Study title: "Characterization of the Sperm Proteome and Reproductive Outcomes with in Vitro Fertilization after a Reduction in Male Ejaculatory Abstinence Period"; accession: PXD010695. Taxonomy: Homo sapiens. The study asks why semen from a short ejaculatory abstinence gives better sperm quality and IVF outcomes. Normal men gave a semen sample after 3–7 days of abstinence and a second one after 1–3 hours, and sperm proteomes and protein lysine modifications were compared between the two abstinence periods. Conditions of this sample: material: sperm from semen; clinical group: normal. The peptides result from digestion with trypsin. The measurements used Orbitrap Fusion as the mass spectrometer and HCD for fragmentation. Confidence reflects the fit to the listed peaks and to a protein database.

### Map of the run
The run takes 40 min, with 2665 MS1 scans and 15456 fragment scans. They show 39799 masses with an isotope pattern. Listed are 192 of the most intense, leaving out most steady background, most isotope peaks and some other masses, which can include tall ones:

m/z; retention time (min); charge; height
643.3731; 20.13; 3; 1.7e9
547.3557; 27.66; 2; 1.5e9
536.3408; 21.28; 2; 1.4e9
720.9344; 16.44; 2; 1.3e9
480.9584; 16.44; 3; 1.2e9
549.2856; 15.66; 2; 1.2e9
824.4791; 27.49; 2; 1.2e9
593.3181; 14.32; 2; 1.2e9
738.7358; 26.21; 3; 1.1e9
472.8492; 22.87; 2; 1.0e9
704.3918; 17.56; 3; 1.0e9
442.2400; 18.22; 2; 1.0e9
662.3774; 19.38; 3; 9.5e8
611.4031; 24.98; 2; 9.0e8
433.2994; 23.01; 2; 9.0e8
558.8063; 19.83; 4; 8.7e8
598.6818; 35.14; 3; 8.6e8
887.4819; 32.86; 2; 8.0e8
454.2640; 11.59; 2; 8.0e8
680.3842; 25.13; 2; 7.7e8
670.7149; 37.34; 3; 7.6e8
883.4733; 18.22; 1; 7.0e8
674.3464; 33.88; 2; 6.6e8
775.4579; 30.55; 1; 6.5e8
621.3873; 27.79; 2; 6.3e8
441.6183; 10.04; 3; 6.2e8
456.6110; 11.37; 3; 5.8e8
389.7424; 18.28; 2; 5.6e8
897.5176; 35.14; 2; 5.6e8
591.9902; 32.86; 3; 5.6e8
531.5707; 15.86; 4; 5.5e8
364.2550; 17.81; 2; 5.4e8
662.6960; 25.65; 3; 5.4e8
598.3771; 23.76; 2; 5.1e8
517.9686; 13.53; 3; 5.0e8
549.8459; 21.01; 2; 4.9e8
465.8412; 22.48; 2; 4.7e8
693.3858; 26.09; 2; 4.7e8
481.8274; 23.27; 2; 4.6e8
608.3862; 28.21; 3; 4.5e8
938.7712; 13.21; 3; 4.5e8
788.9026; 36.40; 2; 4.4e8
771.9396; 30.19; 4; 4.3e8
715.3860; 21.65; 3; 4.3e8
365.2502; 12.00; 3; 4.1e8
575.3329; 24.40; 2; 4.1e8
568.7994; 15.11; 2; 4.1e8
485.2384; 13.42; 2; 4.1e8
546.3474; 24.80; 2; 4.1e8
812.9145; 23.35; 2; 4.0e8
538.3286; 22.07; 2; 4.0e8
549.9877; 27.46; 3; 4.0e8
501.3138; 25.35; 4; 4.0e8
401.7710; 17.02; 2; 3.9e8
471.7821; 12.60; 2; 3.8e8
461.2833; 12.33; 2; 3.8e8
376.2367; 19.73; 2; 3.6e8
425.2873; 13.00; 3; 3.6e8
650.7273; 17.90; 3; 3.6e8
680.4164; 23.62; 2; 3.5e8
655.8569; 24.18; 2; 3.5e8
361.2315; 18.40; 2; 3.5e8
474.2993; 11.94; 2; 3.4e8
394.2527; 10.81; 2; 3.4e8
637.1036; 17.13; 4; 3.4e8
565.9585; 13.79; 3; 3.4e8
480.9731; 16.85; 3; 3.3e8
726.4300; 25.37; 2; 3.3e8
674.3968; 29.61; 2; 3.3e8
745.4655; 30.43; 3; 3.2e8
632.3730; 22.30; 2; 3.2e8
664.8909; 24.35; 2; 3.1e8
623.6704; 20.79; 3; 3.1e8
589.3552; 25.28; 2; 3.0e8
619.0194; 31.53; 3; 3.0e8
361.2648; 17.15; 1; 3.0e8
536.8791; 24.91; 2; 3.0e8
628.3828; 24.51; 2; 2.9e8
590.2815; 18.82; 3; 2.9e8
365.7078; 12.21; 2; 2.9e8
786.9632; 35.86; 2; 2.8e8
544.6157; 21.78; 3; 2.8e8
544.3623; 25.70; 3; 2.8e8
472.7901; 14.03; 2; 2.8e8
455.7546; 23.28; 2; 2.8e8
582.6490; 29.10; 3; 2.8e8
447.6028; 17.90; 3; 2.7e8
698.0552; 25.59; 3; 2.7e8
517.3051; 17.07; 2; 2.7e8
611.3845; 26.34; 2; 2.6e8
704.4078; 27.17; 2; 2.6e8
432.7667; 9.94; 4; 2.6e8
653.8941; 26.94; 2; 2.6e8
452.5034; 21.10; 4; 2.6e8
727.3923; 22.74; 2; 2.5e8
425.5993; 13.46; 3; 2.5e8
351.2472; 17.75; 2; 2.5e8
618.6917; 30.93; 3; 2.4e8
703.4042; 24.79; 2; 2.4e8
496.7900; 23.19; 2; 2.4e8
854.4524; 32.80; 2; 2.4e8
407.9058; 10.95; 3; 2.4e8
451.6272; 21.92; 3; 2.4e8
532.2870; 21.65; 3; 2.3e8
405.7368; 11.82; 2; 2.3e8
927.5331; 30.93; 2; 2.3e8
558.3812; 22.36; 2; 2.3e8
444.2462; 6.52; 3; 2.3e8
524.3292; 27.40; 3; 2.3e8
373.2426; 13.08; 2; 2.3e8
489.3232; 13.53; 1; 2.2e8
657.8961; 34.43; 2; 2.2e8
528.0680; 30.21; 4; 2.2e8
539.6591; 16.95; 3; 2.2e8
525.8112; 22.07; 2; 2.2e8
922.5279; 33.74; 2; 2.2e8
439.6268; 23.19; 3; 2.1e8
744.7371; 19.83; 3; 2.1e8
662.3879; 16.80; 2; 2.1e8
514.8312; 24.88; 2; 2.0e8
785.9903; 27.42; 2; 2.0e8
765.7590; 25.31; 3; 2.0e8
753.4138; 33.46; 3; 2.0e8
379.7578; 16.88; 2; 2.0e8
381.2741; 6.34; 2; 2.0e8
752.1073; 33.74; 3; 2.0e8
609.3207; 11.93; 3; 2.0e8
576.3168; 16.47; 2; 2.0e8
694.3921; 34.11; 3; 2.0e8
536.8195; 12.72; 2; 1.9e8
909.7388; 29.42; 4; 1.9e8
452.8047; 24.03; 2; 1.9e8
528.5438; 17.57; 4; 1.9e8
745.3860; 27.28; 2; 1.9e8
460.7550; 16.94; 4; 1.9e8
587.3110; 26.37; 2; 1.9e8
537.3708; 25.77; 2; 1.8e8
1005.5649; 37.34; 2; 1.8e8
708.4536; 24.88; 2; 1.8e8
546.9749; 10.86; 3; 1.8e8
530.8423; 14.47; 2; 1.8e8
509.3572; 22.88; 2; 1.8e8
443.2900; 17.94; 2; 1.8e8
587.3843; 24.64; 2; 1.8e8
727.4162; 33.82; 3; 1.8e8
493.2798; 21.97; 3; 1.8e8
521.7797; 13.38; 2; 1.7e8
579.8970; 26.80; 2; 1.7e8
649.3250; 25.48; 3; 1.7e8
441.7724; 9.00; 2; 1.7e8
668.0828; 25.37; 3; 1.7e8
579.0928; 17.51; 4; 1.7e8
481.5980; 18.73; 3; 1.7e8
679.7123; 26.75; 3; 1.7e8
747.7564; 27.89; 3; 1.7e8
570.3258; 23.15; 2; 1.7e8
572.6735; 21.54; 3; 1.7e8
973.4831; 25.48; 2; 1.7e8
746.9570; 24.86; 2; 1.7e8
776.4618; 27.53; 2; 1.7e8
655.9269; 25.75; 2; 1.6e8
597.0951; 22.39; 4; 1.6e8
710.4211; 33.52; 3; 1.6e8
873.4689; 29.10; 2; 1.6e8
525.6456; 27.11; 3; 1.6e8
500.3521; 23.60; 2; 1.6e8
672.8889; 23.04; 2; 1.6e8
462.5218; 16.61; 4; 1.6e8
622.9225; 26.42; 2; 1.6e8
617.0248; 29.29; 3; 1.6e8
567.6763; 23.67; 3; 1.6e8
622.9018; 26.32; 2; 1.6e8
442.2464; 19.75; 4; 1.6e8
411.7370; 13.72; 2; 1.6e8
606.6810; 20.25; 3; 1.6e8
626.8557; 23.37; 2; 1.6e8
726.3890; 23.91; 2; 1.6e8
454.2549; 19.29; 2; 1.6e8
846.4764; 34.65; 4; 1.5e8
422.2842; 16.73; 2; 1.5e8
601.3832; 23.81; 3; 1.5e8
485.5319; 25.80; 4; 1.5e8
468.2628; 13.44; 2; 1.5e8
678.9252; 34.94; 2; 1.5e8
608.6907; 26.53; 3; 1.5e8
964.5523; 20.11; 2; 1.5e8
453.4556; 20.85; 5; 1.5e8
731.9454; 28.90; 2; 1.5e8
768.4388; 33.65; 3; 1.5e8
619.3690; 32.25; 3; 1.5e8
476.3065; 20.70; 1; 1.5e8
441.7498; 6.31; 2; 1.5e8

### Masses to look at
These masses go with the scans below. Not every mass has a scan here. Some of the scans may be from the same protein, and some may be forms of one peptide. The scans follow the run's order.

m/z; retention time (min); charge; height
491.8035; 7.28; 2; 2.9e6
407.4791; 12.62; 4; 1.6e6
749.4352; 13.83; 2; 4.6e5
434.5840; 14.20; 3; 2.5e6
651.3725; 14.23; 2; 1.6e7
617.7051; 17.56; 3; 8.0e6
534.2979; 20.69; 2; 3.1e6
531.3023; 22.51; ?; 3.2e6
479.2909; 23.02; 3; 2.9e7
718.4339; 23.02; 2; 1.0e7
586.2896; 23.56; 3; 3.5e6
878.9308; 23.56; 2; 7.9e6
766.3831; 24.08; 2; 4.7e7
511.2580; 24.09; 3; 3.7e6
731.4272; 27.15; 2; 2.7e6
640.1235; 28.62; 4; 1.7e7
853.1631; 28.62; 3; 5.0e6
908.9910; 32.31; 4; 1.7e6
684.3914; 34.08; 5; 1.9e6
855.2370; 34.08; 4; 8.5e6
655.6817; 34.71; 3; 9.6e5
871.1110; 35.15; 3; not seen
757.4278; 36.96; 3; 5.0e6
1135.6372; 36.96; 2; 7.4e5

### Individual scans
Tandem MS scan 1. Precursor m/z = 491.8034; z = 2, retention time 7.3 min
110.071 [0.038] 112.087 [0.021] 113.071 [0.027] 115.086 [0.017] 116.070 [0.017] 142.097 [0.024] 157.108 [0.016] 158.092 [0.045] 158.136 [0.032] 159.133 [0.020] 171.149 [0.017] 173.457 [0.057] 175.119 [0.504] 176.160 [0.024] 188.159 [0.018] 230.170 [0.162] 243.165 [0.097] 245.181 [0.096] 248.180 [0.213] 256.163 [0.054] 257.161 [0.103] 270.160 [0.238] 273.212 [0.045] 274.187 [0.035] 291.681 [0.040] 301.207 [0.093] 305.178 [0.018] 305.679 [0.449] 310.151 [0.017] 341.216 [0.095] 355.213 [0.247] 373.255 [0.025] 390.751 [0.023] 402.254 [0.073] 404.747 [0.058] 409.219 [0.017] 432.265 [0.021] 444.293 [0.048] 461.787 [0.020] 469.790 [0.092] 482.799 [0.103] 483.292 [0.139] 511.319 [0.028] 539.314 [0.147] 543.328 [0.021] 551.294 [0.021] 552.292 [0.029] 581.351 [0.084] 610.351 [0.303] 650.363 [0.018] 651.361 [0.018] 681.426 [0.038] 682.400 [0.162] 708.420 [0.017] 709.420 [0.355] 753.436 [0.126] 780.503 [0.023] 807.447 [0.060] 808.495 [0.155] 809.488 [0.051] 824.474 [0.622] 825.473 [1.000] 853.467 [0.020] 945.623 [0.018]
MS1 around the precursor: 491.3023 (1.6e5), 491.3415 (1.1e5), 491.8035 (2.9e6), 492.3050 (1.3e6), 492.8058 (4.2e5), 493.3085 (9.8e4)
Call: [TMT6plex]-ATHAVVR
Est. probability: 0.99
Lower-ranked matches: -
Source protein: N(G),N(G)-dimethylarginine dimethylaminohydrolase 1 (DDAH1, O94760)
Assigned peaks: y1 = 175.119, b4²⁺ = 305.679, b5 = 709.420, b4 = 610.351, b5²⁺ = 355.213, y6 = 682.400, tag ion = 230.170, b6 = 808.495, b3 = 539.314, precursor-NH3²⁺ = 483.292, y2-NH3 = 257.161, precursor-H2O²⁺ = 482.799, b1 = 301.207, y5 = 581.351, b2 = 402.254, b6²⁺ = 404.747, y4 = 444.293, a1 = 273.212, y1-NH3 = 158.092, a5 = 681.426, imm H = 110.071, y2 = 274.187, a3 = 511.319, y3 = 373.255, imm R-NH3 = 112.087, int THAV = 409.219, int THA = 310.151, y1-H2O = 157.108

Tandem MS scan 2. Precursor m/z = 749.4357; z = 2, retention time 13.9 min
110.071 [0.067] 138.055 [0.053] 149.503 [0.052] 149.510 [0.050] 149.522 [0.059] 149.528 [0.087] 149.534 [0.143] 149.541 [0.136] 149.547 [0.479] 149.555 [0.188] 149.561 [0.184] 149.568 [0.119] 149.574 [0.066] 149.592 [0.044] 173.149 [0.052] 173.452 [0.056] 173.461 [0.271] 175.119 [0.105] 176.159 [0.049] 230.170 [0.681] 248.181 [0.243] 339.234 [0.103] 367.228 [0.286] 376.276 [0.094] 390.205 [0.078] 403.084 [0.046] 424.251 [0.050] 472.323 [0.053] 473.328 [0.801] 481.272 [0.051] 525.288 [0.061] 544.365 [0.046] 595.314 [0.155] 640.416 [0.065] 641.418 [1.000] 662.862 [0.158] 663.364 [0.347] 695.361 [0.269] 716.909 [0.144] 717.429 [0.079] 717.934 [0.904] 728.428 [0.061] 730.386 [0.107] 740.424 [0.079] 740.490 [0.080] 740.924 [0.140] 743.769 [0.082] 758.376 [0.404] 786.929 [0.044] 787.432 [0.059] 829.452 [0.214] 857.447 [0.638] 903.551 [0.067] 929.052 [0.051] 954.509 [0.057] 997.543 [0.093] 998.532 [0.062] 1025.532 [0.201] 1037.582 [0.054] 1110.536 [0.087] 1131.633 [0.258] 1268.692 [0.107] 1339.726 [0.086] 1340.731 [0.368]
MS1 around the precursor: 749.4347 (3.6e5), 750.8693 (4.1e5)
Call: [TMT6plex]-HGGNYVPAPK[TMT6plex]
Est. probability: 0.99
Lower-ranked matches: -
Source protein: Protein OSCP1 (OSCP1, Q8WVF1)
Assigned peaks: y4 = 641.418, y2 = 473.328, tag ion = 230.170, b6 = 857.447, b5 = 758.376, b1 = 367.228, y9 = 1131.633, a6 = 829.452, b8 = 1025.532, b4 = 595.314, precursor-NH3²⁺ = 740.924, a5 = 730.386, a1 = 339.234, y1 = 376.276, a8 = 997.543, y5 = 740.490, precursor-H2O²⁺ = 740.424, y6 = 903.551, imm H = 110.071, b3 = 481.272, b2 = 424.251, y3 = 544.365

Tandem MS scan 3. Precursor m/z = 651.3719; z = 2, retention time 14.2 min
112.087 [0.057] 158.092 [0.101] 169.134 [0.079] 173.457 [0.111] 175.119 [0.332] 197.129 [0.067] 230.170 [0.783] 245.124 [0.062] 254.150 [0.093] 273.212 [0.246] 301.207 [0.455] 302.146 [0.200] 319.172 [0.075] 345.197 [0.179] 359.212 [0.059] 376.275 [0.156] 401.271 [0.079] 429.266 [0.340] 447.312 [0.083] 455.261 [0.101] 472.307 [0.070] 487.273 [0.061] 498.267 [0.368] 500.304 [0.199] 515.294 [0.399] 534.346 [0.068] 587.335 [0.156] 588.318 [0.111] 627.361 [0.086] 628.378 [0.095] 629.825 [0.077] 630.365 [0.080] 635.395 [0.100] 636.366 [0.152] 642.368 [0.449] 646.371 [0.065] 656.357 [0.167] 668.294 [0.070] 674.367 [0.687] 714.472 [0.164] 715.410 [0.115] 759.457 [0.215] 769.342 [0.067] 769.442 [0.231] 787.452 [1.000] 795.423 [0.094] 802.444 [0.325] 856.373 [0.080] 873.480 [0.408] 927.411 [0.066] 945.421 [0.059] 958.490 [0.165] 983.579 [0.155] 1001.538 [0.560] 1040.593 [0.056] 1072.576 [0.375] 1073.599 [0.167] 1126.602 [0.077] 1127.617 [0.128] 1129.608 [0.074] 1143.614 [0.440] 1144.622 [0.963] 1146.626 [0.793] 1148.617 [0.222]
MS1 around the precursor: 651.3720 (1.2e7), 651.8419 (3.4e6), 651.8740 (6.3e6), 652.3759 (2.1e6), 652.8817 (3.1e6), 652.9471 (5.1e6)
Call: [TMT6plex]-AQASSIPVGSR
Est. probability: 0.99
Lower-ranked matches: -
Source protein: Tubulin-folding cofactor B (TBCB, Q99426)
Assigned peaks: b6 = 787.452, tag ion = 230.170, b5 = 674.367, y10 = 1001.538, b1 = 301.207, precursor-H2O²⁺ = 642.368, y9 = 873.480, y5 = 515.294, y5-NH3 = 498.267, b2 = 429.266, y1 = 175.119, y8 = 802.444, a1 = 273.212, b6-H2O = 769.442, a6 = 759.457, y3-NH3 = 302.146, b3 = 500.304, b5-H2O = 656.357, b4 = 587.335, b8 = 983.579, b10 = 1127.617, y7 = 715.410, y1-NH3 = 158.092, y6 = 628.378, int PVG = 254.150, int PV-CO = 169.134, a2 = 401.271, y3 = 319.172, a3 = 472.307, int PV = 197.129, a5 = 646.371, y2-NH3 = 245.124, imm R-NH3 = 112.087, b9 = 1040.593

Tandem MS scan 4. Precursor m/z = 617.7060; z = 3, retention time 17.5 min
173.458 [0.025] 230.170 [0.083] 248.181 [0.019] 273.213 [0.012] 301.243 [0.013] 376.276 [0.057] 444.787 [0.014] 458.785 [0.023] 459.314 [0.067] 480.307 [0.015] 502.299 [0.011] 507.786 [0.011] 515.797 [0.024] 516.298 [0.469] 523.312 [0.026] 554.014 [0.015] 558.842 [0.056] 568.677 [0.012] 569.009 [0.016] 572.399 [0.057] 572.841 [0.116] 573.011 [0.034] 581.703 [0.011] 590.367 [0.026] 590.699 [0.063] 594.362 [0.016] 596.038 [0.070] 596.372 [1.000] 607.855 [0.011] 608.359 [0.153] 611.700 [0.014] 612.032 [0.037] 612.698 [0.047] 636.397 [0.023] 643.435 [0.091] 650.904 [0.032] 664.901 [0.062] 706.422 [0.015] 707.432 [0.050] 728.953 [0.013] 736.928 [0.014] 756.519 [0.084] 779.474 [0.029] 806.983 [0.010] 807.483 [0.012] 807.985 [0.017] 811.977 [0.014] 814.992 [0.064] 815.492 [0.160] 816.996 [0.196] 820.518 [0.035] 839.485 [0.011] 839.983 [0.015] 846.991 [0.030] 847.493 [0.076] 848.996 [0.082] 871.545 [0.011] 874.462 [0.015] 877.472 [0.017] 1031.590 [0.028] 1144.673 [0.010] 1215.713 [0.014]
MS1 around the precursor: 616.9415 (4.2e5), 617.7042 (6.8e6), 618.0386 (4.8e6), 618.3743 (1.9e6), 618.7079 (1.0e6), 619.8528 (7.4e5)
Call: [TMT6plex]-TK[TMT6plex]NNDIALM[Oxidation]K[TMT6plex]
Est. probability: 0.99
Lower-ranked matches: -
Source protein: Transmembrane protease serine 2 (TMPRSS2, O15393)
Assigned peaks: precursor-CH4SO³⁺ = 596.372, b5²⁺ = 516.298, b7²⁺ = 608.359, b6²⁺ = 572.841, y4-CH4SO = 643.435, y5-CH4SO = 756.519, tag ion = 230.170, y2-CH4SO = 459.314, b8²⁺ = 664.901, y3-CH4SO = 572.399, y1 = 376.276, y4 = 707.432, precursor-NH3³⁺ = 612.032, y5 = 820.518, b5 = 1031.590, y2 = 523.312, y3 = 636.397, b4²⁺ = 458.785, b7 = 1215.713, precursor-H2O³⁺ = 611.700, b5-NH3²⁺ = 507.786, y6-CH4SO = 871.545, b6 = 1144.673

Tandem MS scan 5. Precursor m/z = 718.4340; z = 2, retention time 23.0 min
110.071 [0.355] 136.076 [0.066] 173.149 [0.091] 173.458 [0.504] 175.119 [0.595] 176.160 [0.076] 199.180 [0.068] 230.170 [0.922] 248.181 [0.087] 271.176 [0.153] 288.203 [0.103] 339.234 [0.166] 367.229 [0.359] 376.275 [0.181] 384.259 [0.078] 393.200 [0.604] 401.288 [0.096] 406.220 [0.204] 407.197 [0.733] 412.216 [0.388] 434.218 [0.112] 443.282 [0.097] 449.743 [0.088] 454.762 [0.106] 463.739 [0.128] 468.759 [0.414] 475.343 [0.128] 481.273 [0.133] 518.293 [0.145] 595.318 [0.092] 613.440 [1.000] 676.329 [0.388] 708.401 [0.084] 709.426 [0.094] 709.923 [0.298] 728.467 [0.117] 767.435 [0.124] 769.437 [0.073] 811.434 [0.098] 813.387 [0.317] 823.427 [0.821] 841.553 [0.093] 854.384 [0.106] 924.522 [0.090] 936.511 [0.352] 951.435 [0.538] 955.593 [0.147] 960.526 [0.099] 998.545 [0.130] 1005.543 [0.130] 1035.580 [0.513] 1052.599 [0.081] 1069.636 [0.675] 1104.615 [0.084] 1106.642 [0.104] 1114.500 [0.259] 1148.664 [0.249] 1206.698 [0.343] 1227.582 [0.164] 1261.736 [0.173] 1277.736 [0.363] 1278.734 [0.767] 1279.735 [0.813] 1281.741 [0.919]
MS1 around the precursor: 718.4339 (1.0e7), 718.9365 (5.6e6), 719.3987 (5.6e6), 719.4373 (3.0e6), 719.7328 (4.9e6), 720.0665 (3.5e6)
Call: [TMT6plex]-HNNLDLVIIR
Est. probability: 0.99
Lower-ranked matches: -
Source protein: Isocitrate dehydrogenase [NAD] subunit beta, mitochondrial (IDH3B, O43837)
Assigned peaks: y5 = 613.440, tag ion = 230.170, b5 = 823.427, y9 = 1069.636, y1 = 175.119, b7 = 1035.580, b6²⁺ = 468.759, b5²⁺ = 412.216, b1 = 367.229, imm H = 110.071, b6 = 936.511, precursor-NH3²⁺ = 709.923, b8 = 1148.664, b9 = 1261.736, a1 = 339.234, y2-NH3 = 271.176, y8 = 955.593, b7²⁺ = 518.293, b2 = 481.273, y6 = 728.467, y2 = 288.203, y3 = 401.288, precursor-H2O²⁺ = 709.426, y7 = 841.553, b3 = 595.318, b4 = 708.401, y3-NH3 = 384.259

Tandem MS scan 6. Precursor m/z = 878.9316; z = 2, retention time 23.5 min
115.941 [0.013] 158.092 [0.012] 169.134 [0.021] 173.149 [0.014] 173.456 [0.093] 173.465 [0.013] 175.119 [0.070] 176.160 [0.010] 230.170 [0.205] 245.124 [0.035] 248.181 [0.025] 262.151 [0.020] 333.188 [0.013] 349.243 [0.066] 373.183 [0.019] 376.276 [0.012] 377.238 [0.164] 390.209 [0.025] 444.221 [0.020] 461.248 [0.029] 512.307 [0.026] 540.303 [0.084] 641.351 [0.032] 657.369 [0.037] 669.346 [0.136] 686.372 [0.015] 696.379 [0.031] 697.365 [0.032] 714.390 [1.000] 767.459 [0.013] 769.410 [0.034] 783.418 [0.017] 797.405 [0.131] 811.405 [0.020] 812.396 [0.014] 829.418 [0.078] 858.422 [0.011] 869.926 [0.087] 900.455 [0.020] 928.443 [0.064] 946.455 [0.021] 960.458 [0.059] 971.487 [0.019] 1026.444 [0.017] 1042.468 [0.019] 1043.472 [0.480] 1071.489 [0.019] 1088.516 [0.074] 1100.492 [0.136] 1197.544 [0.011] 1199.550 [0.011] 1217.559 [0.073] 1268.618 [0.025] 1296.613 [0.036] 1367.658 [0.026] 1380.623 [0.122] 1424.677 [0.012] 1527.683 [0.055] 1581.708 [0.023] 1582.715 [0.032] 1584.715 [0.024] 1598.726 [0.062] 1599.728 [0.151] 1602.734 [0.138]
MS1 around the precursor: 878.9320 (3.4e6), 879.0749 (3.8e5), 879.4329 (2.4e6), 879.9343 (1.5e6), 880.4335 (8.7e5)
Call: [TMT6plex]-FYEQMN[Deamidated]GPVAGASR
Est. probability: 0.99
Lower-ranked matches: -
Source protein: Isoform 2 of Elongation factor 1-delta (EEF1D, P29692-2) (or a close relative)
Assigned peaks: y8 = 714.390, b6 = 1043.472, tag ion = 230.170, b1 = 377.238, b3 = 669.346, b7 = 1100.492, b4 = 797.405, y13 = 1380.623, precursor-H2O²⁺ = 869.926, b2 = 540.303, y9 = 829.418, y11 = 1088.516, y12 = 1217.559, y1 = 175.119, a1 = 349.243, b5 = 928.443, y10 = 960.458, y7 = 657.369, b9 = 1296.613, y2-NH3 = 245.124, a4 = 769.410, a3 = 641.351, y8-NH3 = 697.365, y8-H2O = 696.379, y5 = 461.248, a2 = 512.307, b10 = 1367.658, a9 = 1268.618, y4 = 390.209, y9-H2O = 811.405, a5 = 900.455, y5-NH3 = 444.221, y2 = 262.151, y11-NH3 = 1071.489, y4-NH3 = 373.183, b6-NH3 = 1026.444, y9-NH3 = 812.396, y3 = 333.188, y1-NH3 = 158.092, b11 = 1424.677, b8 = 1197.544, y12-H2O = 1199.550

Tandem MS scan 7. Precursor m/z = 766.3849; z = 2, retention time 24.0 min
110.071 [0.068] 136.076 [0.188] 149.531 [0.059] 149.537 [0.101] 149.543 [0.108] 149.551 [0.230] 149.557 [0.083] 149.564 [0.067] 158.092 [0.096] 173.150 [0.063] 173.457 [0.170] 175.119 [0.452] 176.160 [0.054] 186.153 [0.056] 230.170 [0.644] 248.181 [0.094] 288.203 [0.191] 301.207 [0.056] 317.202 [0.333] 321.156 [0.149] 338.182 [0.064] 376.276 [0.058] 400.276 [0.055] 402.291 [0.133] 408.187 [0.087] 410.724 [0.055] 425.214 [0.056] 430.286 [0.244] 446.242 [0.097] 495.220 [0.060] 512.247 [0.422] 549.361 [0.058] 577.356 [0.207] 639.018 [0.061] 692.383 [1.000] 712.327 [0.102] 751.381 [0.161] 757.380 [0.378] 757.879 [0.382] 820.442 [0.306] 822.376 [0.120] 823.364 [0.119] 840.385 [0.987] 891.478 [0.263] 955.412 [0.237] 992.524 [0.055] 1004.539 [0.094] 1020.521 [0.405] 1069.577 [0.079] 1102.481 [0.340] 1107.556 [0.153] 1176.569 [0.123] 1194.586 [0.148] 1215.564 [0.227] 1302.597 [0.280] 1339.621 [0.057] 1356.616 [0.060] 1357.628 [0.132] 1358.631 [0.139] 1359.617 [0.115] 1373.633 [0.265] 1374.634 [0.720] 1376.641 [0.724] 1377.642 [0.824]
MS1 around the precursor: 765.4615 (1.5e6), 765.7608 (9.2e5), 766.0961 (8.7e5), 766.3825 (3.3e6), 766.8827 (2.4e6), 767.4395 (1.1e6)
Call: [TMT6plex]-SLFDQAESSYR
Est. probability: 0.99
Lower-ranked matches: -
Source protein: Isoform 2 of Elongation factor 1-delta (EEF1D, P29692-2)
Assigned peaks: b4 = 692.383, y7 = 840.385, tag ion = 230.170, y1 = 175.119, y4 = 512.247, b7 = 1020.521, precursor-H2O²⁺ 13C = 757.879, precursor-H2O²⁺ = 757.380, y9 = 1102.481, b1 = 317.202, b5 = 820.442, b6 = 891.478, b2 = 430.286, y8 = 955.412, y10 = 1215.564, b3 = 577.356, imm Y = 136.076, b8 = 1107.556, y2-NH3 = 321.156, b9 = 1194.586, a2 = 402.291, b9-H2O = 1176.569, y7-H2O = 822.376, y7-NH3 = 823.364, y6 = 712.327, y1-NH3 = 158.092, y3-NH3 = 408.187, y2 = 338.182, y4-NH3 = 495.220, a3 = 549.361, y3 = 425.214, a7 = 992.524

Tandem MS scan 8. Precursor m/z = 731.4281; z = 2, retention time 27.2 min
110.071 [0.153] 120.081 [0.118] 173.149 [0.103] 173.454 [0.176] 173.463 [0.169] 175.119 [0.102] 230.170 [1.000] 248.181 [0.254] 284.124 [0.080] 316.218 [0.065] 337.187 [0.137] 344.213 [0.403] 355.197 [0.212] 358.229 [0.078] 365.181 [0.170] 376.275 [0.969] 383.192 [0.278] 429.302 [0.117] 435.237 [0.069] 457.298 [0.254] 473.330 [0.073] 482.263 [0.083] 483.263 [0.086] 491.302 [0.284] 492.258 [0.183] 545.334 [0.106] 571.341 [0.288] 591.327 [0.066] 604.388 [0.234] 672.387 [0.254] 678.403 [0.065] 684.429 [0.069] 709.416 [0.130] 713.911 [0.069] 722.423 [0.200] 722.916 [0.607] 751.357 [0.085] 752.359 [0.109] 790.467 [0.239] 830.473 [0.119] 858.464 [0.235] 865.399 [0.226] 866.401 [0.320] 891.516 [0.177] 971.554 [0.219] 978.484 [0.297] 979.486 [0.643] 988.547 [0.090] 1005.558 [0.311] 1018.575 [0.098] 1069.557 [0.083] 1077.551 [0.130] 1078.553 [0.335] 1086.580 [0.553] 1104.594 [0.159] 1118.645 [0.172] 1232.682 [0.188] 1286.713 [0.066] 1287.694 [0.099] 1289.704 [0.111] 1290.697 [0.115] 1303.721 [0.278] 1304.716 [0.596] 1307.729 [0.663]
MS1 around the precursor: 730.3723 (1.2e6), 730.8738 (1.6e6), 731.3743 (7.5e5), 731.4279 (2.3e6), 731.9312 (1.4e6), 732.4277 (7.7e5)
Call: [TMT6plex]-NLNTWIDK[TMT6plex]
Est. probability: 0.99
Lower-ranked matches: -
Source protein: Cation channel sperm-associated targeting subunit tau (C2CD6, Q53TS8)
Assigned peaks: tag ion = 230.170, y1 = 376.275, precursor-NH3²⁺ = 722.916, b7 = 1086.580, b1 = 344.213, y6 = 1005.558, b3 = 571.341, y2 = 491.302, b2 = 457.298, b4 = 672.387, y4 = 790.467, b5 = 858.464, y3 = 604.388, b6 = 971.554, precursor-H2O²⁺ = 722.423, y5 = 891.516, y7 = 1118.645, a5 = 830.473, a2 = 429.302, b7-NH3 = 1069.557, a1 = 316.218

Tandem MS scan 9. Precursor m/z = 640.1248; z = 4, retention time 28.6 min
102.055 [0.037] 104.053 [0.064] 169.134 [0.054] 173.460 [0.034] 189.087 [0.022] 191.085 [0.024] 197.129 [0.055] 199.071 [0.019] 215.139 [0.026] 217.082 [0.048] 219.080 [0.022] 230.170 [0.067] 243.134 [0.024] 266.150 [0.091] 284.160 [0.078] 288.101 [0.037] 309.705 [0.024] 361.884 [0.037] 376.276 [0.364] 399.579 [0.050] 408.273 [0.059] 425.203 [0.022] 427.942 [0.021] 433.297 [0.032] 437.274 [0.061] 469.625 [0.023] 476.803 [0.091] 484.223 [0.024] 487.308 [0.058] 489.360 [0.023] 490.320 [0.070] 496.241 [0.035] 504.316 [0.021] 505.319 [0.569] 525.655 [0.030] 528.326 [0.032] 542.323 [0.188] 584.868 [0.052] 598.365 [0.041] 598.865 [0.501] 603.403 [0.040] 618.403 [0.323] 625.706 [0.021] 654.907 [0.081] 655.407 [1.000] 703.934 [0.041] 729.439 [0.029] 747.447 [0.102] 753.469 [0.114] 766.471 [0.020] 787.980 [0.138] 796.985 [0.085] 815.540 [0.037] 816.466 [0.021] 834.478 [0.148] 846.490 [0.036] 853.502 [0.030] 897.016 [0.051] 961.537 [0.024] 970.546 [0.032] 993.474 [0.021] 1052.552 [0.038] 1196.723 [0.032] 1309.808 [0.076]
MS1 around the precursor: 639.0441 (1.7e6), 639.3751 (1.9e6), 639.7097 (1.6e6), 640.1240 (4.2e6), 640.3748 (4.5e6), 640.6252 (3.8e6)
Call: [TMT6plex]-LK[TMT6plex]DHMLIPVSMSELEK[TMT6plex]
Est. probability: 0.99
Lower-ranked matches: -
Source protein: N(G),N(G)-dimethylarginine dimethylaminohydrolase 1 (DDAH1, O94760)
Assigned peaks: b7²⁺ = 655.407, y2 = 505.319, b6²⁺ = 598.865, y1 = 376.276, y3 = 618.403, b5²⁺ = 542.323, y5 = 834.478, b10-H2O²⁺ = 787.980, b9²⁺ = 753.469, y4 = 747.447, int PVS-H2O = 266.150, b4²⁺ = 476.803, b10²⁺ = 796.985, int PVS = 284.160, b7 = 1309.808, tag ion = 230.170, imm M = 104.053, b7³⁺ = 437.274, b3²⁺ = 408.273, y2-H2O = 487.308, int PV = 197.129, int PV-CO = 169.134, b12-H2O²⁺ = 897.016, b6³⁺ = 399.579, int SE = 217.082, b8²⁺ = 703.934, y7 = 1052.552, b3 = 815.540, b5³⁺ = 361.884, imm E = 102.055, b6 = 1196.723, b13²⁺ = 970.546, b11-H2O²⁺ = 853.502, y4-H2O = 729.439, int EL-CO = 215.139, y3²⁺ = 309.705, b13-H2O²⁺ = 961.537, int EL = 243.134, int SM-CO = 191.085, b8³⁺ = 469.625, int SM = 219.080, int SE-CO = 189.087, y5-H2O = 816.466, int SE-H2O = 199.071

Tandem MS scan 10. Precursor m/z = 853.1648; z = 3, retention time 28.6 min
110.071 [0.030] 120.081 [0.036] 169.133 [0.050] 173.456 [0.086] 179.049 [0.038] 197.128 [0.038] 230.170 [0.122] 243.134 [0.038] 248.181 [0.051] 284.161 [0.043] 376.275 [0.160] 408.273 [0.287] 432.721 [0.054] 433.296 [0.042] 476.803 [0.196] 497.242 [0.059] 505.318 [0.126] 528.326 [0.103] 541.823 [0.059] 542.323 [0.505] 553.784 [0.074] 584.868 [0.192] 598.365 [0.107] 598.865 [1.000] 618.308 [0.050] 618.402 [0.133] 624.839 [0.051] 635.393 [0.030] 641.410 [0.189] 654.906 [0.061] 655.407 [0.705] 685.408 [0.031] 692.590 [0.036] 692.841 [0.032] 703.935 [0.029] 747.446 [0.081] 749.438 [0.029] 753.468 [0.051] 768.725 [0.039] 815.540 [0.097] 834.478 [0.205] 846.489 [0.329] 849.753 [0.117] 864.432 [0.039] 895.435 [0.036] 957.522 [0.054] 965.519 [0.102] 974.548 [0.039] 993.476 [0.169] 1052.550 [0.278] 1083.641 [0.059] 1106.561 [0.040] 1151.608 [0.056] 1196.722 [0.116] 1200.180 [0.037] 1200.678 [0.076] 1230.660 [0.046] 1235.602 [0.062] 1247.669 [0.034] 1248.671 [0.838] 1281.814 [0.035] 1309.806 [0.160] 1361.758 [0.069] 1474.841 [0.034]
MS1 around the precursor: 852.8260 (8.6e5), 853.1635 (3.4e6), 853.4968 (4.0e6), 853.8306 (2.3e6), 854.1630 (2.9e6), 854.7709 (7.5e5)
The same neutral mass as scan 9, at another charge and at about the same time. Recurring here: that scan's b8²⁺, b9²⁺, y1, y2, y3, y4, y5 and y7.
Call: [TMT6plex]-LK[TMT6plex]DHMLIPVSMSELEK[TMT6plex]
Est. probability: 0.99
Lower-ranked matches: -
Source protein: N(G),N(G)-dimethylarginine dimethylaminohydrolase 1 (DDAH1, O94760)
Assigned peaks: b6²⁺ = 598.865, y9 = 1248.671, b7²⁺ = 655.407, b5²⁺ = 542.323, b3²⁺ = 408.273, y7 = 1052.550, y5 = 834.478, b4²⁺ = 476.803, y1 = 376.275, b7 = 1309.806, y3 = 618.402, y2 = 505.318, tag ion = 230.170, b6 = 1196.722, y6 = 965.519, b3 = 815.540, y4 = 747.446, y10 = 1361.758, b5 = 1083.641, y8 = 1151.608, y9²⁺ = 624.839, b9²⁺ = 753.468, int PV-CO = 169.133, y9-H2O = 1230.660, int PVS = 284.161, int PV = 197.128, int EL = 243.134, a7 = 1281.814, y11 = 1474.841, imm H = 110.071, b8²⁺ = 703.935

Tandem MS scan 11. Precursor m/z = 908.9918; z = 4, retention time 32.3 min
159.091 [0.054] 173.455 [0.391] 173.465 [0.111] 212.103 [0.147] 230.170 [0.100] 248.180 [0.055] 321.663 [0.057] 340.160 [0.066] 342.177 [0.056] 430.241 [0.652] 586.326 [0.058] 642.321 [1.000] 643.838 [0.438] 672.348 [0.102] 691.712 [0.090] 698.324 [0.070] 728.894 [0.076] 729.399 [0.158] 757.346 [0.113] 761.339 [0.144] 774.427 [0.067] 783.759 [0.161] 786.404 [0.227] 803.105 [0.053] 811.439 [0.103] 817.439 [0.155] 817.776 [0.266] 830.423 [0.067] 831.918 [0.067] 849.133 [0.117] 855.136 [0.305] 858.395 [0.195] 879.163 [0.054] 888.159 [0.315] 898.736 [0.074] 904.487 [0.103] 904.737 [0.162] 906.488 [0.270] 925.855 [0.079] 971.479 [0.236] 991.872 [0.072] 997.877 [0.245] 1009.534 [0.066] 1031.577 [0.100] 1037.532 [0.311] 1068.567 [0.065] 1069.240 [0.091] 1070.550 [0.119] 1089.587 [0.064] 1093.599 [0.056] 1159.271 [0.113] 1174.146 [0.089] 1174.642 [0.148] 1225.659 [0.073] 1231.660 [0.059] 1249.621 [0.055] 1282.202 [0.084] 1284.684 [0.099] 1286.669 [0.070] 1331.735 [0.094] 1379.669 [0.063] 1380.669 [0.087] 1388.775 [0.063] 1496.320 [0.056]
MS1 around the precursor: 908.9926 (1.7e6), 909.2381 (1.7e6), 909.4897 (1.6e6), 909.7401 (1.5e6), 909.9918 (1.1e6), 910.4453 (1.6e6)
Call: [TMT6plex]-NRPTSISWDGLDSGK[TMT6plex]LYTLVLTDPDAPSR
Est. probability: 0.99
Lower-ranked matches: -
Source protein: Phosphatidylethanolamine-binding protein 1 (PEBP1, P30086)
Assigned peaks: y6 = 642.321, y4 = 430.241, b9²⁺ = 643.838, b20³⁺ = 888.159, b19³⁺ = 855.136, b18³⁺ 13C = 817.776, b23³⁺ = 997.877, y9 = 971.479, b12²⁺ = 786.404, y8 = 858.395, precursor-NH3⁴⁺ = 904.737, b17³⁺ = 783.759, b16³⁺ = 729.399, b18³⁺ = 817.439, y20²⁺ 13C = 1174.642, y10 = 1070.550, y7 = 757.346, precursor-H2O⁴⁺ = 904.487, b10²⁺ = 672.348, tag ion = 230.170, y17²⁺ = 1031.577, y12 = 1284.684, b20²⁺ = 1331.735, b15³⁺ = 691.712, y20²⁺ = 1174.146, b19²⁺ = 1282.202, b21³⁺ = 925.855, b11²⁺ = 728.894, b18²⁺ = 1225.659, b9 = 1286.669, b25³⁺ = 1068.567, y21²⁺ = 1231.660, b8²⁺ = 586.326, y6²⁺ = 321.663, y3-NH3 = 342.177, b23²⁺ = 1496.320, b16²⁺ = 1093.599, imm W = 159.091

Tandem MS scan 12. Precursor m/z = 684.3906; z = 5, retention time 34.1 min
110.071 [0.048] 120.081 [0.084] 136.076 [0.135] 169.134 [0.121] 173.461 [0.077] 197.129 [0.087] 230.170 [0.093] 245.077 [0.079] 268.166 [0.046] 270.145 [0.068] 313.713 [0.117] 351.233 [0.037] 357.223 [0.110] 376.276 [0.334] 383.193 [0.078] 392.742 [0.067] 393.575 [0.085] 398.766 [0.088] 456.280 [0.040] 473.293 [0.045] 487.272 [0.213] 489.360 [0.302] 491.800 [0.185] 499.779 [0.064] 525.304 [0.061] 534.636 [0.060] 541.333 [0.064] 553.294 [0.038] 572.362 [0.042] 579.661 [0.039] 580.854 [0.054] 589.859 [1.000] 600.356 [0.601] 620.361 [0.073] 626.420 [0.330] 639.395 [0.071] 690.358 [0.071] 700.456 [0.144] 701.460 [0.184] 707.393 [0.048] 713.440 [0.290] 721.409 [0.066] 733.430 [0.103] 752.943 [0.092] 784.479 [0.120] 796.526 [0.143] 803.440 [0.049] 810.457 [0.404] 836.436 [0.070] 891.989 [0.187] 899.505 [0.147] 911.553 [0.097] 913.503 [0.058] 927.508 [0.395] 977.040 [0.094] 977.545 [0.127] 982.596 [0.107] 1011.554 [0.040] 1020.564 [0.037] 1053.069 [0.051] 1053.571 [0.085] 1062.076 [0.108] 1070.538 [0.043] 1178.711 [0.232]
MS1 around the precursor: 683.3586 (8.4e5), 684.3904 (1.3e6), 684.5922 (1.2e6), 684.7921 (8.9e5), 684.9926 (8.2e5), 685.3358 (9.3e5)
Call: [TMT6plex]-GAEILADTFK[TMT6plex]DYAVSTVPVADGLHLK[TMT6plex]
Est. probability: 0.99
Lower-ranked matches: -
Source protein: N(G),N(G)-dimethylarginine dimethylaminohydrolase 1 (DDAH1, O94760)
Assigned peaks: y9²⁺ = 589.859, b4 = 600.356, b11²⁺ = 810.457, b13²⁺ = 927.508, y1 = 376.276, y3 = 626.420, y2 = 489.360, b5 = 713.440, y9 = 1178.711, b3 = 487.272, b12²⁺ = 891.989, y7²⁺ = 491.800, b7 = 899.505, y5 = 796.526, imm Y = 136.076, b14²⁺ 13C = 977.545, int VP-CO = 169.134, b6 = 784.479, y3²⁺ = 313.713, b16-H2O²⁺ = 1062.076, y7 = 982.596, y12²⁺ = 733.430, y6 = 911.553, b14²⁺ = 977.040, tag ion = 230.170, b10²⁺ = 752.943, y5²⁺ = 398.766, int VP = 197.129, y9³⁺ = 393.575, imm F = 120.081, int PVAD = 383.193, int FK[TMT6plex]D = 620.361, y10²⁺ = 639.395, int DTFK[TMT6plex] = 721.409, y8²⁺ = 541.333, y9-H2O²⁺ = 580.854, int K[TMT6plex]DYA = 707.393, imm H = 110.071, int PVA = 268.166, int K[TMT6plex]D = 473.293, a4 = 572.362, y6²⁺ = 456.280, b15-H2O²⁺ = 1011.554, b15²⁺ = 1020.564

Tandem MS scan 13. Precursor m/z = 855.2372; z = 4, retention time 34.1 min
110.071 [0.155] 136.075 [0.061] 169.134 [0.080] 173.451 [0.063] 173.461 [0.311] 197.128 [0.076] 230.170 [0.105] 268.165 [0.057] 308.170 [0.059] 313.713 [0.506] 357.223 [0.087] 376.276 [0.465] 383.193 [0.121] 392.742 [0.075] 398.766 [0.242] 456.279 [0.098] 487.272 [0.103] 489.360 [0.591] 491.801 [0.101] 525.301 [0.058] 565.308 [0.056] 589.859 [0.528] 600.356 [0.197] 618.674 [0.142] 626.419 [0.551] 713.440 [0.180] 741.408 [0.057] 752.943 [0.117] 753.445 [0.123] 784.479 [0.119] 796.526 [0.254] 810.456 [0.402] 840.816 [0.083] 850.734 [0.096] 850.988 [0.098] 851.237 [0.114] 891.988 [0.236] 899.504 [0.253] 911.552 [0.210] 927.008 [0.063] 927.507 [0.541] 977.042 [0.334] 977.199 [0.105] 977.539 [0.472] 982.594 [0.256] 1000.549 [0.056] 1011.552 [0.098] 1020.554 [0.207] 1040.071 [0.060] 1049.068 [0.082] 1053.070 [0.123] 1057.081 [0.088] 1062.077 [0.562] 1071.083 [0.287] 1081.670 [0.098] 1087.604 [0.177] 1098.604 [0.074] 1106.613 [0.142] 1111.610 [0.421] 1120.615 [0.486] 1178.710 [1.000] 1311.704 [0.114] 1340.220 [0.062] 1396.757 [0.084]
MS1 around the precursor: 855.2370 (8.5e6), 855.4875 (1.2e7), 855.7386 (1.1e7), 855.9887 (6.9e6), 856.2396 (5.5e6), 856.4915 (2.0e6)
Same neutral mass as scan 12, at another charge and at about the same time. Shared peaks include that scan's y5, y5²⁺, y6, y6²⁺, y7, y7²⁺, y9 and y9²⁺.
Call: [TMT6plex]-GAEILADTFK[TMT6plex]DYAVSTVPVADGLHLK[TMT6plex]
Est. probability: 0.99
Lower-ranked matches: -
Source protein: N(G),N(G)-dimethylarginine dimethylaminohydrolase 1 (DDAH1, O94760)
Assigned peaks: y9 = 1178.710, y2 = 489.360, b16-H2O²⁺ = 1062.077, y3 = 626.419, b13²⁺ = 927.507, y9²⁺ = 589.859, y3²⁺ = 313.713, b17²⁺ = 1120.615, b14²⁺ 13C = 977.539, y1 = 376.276, b17-H2O²⁺ = 1111.610, b11²⁺ = 810.456, b14²⁺ = 977.042, b16²⁺ = 1071.083, y7 = 982.594, y5 = 796.526, b7 = 899.504, y5²⁺ = 398.766, b12²⁺ = 891.988, y6 = 911.552, b15²⁺ = 1020.554, b4 = 600.356, b5 = 713.440, imm H = 110.071, b10²⁺ 13C = 753.445, int PVAD = 383.193, b6 = 784.479, b10²⁺ = 752.943, b21²⁺ = 1311.704, precursor-NH3⁴⁺ 13C = 851.237, b24³⁺ = 977.199, tag ion = 230.170, b3 = 487.272, y7²⁺ = 491.801, b15-H2O²⁺ = 1011.552, y6²⁺ = 456.279, precursor-NH3⁴⁺ = 850.988, precursor-H2O⁴⁺ = 850.734, b23²⁺ = 1396.757, int VP-CO = 169.134, int VP = 197.128, b22²⁺ = 1340.220, imm Y = 136.075, int GLH = 308.170, int PVA = 268.165, b8 = 1000.549

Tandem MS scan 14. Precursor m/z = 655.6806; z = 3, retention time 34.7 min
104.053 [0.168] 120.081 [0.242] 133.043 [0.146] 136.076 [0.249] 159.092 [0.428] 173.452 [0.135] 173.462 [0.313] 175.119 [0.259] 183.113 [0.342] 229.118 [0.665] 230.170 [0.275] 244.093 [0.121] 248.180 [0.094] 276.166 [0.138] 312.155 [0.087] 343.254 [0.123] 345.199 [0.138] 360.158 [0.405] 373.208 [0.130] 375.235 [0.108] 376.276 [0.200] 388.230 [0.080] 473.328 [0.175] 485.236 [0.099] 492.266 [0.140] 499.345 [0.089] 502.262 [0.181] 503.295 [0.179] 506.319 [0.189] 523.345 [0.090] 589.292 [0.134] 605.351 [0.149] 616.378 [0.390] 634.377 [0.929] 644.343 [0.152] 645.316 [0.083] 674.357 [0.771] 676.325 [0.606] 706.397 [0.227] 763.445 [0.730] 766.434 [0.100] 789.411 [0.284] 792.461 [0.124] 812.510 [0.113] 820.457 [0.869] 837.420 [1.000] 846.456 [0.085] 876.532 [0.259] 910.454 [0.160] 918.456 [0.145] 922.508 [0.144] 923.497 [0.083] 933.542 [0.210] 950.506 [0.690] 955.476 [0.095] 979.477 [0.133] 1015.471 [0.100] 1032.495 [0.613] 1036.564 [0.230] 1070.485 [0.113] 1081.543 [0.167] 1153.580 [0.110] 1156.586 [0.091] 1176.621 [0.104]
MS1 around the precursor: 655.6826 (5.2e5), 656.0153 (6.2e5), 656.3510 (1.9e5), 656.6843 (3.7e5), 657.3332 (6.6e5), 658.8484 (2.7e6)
Call: [TMT6plex]-IYQWINELSSPETR
Est. probability: 0.99
Lower-ranked matches: -
Source protein: CCR4-NOT transcription complex subunit 9 (CNOT9, Q92600)
Assigned peaks: b3 = 634.377, b4 = 820.457, y9 = 1032.495, y6 = 676.325, imm W = 159.092, y7 = 789.411, tag ion = 230.170, y1 = 175.119, imm Y = 136.076, b5 = 933.542, b2 = 506.319, y4 = 502.262, y8 = 918.456, y2 = 276.166, y5 = 589.292, a4 = 792.461, b1 = 343.254, b7 = 1176.621, y9-NH3 = 1015.471, y4-NH3 = 485.236

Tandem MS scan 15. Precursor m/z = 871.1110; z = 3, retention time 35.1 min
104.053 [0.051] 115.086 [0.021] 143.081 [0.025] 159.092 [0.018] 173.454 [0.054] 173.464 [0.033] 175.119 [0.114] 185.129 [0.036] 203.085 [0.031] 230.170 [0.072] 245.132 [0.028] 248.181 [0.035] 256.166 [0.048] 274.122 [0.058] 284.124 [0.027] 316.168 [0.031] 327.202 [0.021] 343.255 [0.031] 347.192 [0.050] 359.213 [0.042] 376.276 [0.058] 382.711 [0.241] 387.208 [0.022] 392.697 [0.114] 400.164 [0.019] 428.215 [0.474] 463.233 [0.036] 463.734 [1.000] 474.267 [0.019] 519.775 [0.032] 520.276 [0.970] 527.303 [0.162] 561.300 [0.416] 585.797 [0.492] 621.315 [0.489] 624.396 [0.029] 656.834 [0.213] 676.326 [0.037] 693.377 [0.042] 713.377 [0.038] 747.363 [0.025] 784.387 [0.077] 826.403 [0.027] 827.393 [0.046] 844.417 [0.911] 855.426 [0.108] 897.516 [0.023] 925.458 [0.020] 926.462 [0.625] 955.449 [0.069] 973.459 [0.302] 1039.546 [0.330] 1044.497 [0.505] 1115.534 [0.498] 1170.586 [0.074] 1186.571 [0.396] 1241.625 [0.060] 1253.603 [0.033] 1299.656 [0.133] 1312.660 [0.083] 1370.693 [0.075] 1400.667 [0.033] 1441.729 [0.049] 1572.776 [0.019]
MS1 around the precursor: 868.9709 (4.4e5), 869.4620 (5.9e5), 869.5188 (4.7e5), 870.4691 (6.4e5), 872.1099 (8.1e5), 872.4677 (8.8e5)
Call: [TMT6plex]-EPAPC[Carbamidomethyl]AALMAALAAAEPADSGLER
Est. probability: 0.99
Lower-ranked matches: -
Source protein: Protein HGH1 homolog (HGH1, Q9BTY7)
Assigned peaks: y8 = 844.417, b7 = 926.462, y10 = 1044.497, y11 = 1115.534, y5 = 561.300, y12 = 1186.571, b8 = 1039.546, y9 = 973.459, b3 = 527.303, y13 = 1299.656, y1 = 175.119, b6 = 855.426, b11 = 1312.660, b5 = 784.387, y14 = 1370.693, b9 = 1170.586, tag ion = 230.170, y9-H2O = 955.449, b10 = 1241.625, int MAA = 274.122, imm M = 104.053, y15 = 1441.729, int AAL = 256.166, y8-NH3 = 827.393, b1 = 359.213, y6 = 676.326, int AL = 185.129, int ALM = 316.168, int MA = 203.085, int LM = 245.132, int PAD = 284.124, y8-H2O = 826.403, int AA = 143.081, y7 = 747.363, int AALM = 387.208, int AA-CO = 115.086, int AALA = 327.202, y4 = 474.267, int APC[Carbamidomethyl]A = 400.164, y16 = 1572.776

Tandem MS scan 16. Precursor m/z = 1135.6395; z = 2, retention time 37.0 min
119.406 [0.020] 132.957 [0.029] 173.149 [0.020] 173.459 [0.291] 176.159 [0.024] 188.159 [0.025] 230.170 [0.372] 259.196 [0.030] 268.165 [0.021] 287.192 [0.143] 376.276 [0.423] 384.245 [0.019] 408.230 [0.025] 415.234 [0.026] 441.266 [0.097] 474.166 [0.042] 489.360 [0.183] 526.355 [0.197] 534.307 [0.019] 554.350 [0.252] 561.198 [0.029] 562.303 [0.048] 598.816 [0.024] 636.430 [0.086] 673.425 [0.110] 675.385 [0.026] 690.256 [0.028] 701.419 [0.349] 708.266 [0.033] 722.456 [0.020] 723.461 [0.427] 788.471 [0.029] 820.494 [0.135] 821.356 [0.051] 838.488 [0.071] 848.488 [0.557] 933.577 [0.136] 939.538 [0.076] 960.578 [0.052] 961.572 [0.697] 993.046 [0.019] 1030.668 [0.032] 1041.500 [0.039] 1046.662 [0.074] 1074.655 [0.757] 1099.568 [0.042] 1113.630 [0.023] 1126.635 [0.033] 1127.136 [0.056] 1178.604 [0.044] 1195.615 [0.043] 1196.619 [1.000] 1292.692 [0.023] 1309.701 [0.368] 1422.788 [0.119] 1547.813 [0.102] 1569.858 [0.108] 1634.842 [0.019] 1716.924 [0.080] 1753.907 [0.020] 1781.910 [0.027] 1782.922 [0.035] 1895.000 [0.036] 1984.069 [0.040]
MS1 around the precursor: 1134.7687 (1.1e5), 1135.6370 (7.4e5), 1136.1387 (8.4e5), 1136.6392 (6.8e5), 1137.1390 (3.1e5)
Call: [TMT6plex]-GPGLFFILPC[Carbamidomethyl]TDSFIK[TMT6plex]
Est. probability: 0.99
Lower-ranked matches: -
Source protein: Stomatin (STOM, P27105)
Assigned peaks: y8 = 1196.619, b8 = 1074.655, b7 = 961.572, b6 = 848.488, y4 = 723.461, y1 = 376.276, tag ion = 230.170, y9 = 1309.701, b5 = 701.419, b4 = 554.350, a4 = 526.355, y2 = 489.360, b1 = 287.192, a7 = 933.577, a6 = 820.494, y10 = 1422.788, a5 = 673.425, y11 = 1569.858, b12 = 1547.813, b3 = 441.266, y3 = 636.430, y12 = 1716.924, y6 = 939.538, a8 = 1046.662, y5 = 838.488, precursor-H2O²⁺ 13C = 1127.136, int PGLFF = 562.303, y8-H2O = 1178.604, int PC[Carbamidomethyl]TD = 474.166, y7 = 1099.568, y15 = 1984.069, b15 = 1895.000, b14 13C = 1782.922, int PC[Carbamidomethyl]TDSF = 708.266, precursor-H2O²⁺ = 1126.635, a1 = 259.196, int PC[Carbamidomethyl]TDS = 561.198, b14 = 1781.910, int PGLF = 415.234, int PGLFFI = 675.385, int LFF = 408.230, y8²⁺ = 598.816, int PGL = 268.165, b2 = 384.245, b13 = 1634.842

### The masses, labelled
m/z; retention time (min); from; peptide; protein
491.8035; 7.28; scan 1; [TMT6plex]-ATHAVVR; DDAH1
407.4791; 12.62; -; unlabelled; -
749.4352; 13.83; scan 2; [TMT6plex]-HGGNYVPAPK[TMT6plex]; OSCP1
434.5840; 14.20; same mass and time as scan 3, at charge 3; [TMT6plex]-AQASSIPVGSR; TBCB
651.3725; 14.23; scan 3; [TMT6plex]-AQASSIPVGSR; TBCB
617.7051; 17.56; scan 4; [TMT6plex]-TK[TMT6plex]NNDIALM[Oxidation]K[TMT6plex]; TMPRSS2
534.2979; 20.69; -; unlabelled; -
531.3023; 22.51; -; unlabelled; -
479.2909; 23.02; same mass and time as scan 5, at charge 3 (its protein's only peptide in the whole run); [TMT6plex]-HNNLDLVIIR; IDH3B (rests on one peptide)
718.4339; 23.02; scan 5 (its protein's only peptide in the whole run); [TMT6plex]-HNNLDLVIIR; IDH3B (rests on one peptide)
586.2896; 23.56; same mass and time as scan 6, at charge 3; [TMT6plex]-FYEQMN[Deamidated]GPVAGASR; EEF1D (or a close relative)
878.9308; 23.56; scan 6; [TMT6plex]-FYEQMN[Deamidated]GPVAGASR; EEF1D (or a close relative)
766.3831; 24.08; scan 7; [TMT6plex]-SLFDQAESSYR; EEF1D
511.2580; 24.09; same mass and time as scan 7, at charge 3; [TMT6plex]-SLFDQAESSYR; EEF1D
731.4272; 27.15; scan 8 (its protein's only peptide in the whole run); [TMT6plex]-NLNTWIDK[TMT6plex]; C2CD6 (rests on one peptide)
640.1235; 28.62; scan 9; [TMT6plex]-LK[TMT6plex]DHMLIPVSMSELEK[TMT6plex]; DDAH1
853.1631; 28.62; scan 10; [TMT6plex]-LK[TMT6plex]DHMLIPVSMSELEK[TMT6plex]; DDAH1
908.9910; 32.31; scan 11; [TMT6plex]-NRPTSISWDGLDSGK[TMT6plex]LYTLVLTDPDAPSR; PEBP1
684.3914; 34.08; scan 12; [TMT6plex]-GAEILADTFK[TMT6plex]DYAVSTVPVADGLHLK[TMT6plex]; DDAH1
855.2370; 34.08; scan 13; [TMT6plex]-GAEILADTFK[TMT6plex]DYAVSTVPVADGLHLK[TMT6plex]; DDAH1
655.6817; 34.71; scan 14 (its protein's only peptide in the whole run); [TMT6plex]-IYQWINELSSPETR; CNOT9 (rests on one peptide)
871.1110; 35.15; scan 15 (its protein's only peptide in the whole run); [TMT6plex]-EPAPC[Carbamidomethyl]AALMAALAAAEPADSGLER; HGH1 (rests on one peptide)
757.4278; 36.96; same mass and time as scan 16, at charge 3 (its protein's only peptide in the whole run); [TMT6plex]-GPGLFFILPC[Carbamidomethyl]TDSFIK[TMT6plex]; STOM (rests on one peptide)
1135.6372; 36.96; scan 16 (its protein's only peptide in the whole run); [TMT6plex]-GPGLFFILPC[Carbamidomethyl]TDSFIK[TMT6plex]; STOM (rests on one peptide)

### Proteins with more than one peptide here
- Scans 1, 9, 10, 12 and 13: 3 peptides of N(G),N(G)-dimethylarginine dimethylaminohydrolase 1 (DDAH1, O94760). These scans cover residues 13-19, 150-175 and 252-267 of its 285 residues.
- Scans 6 and 7: 2 peptides of Isoform 2 of Elongation factor 1-delta (EEF1D, P29692-2). These scans cover residues 116-126 and 391-404 of its 647 residues. 1 of the peptides could also come from a close relative.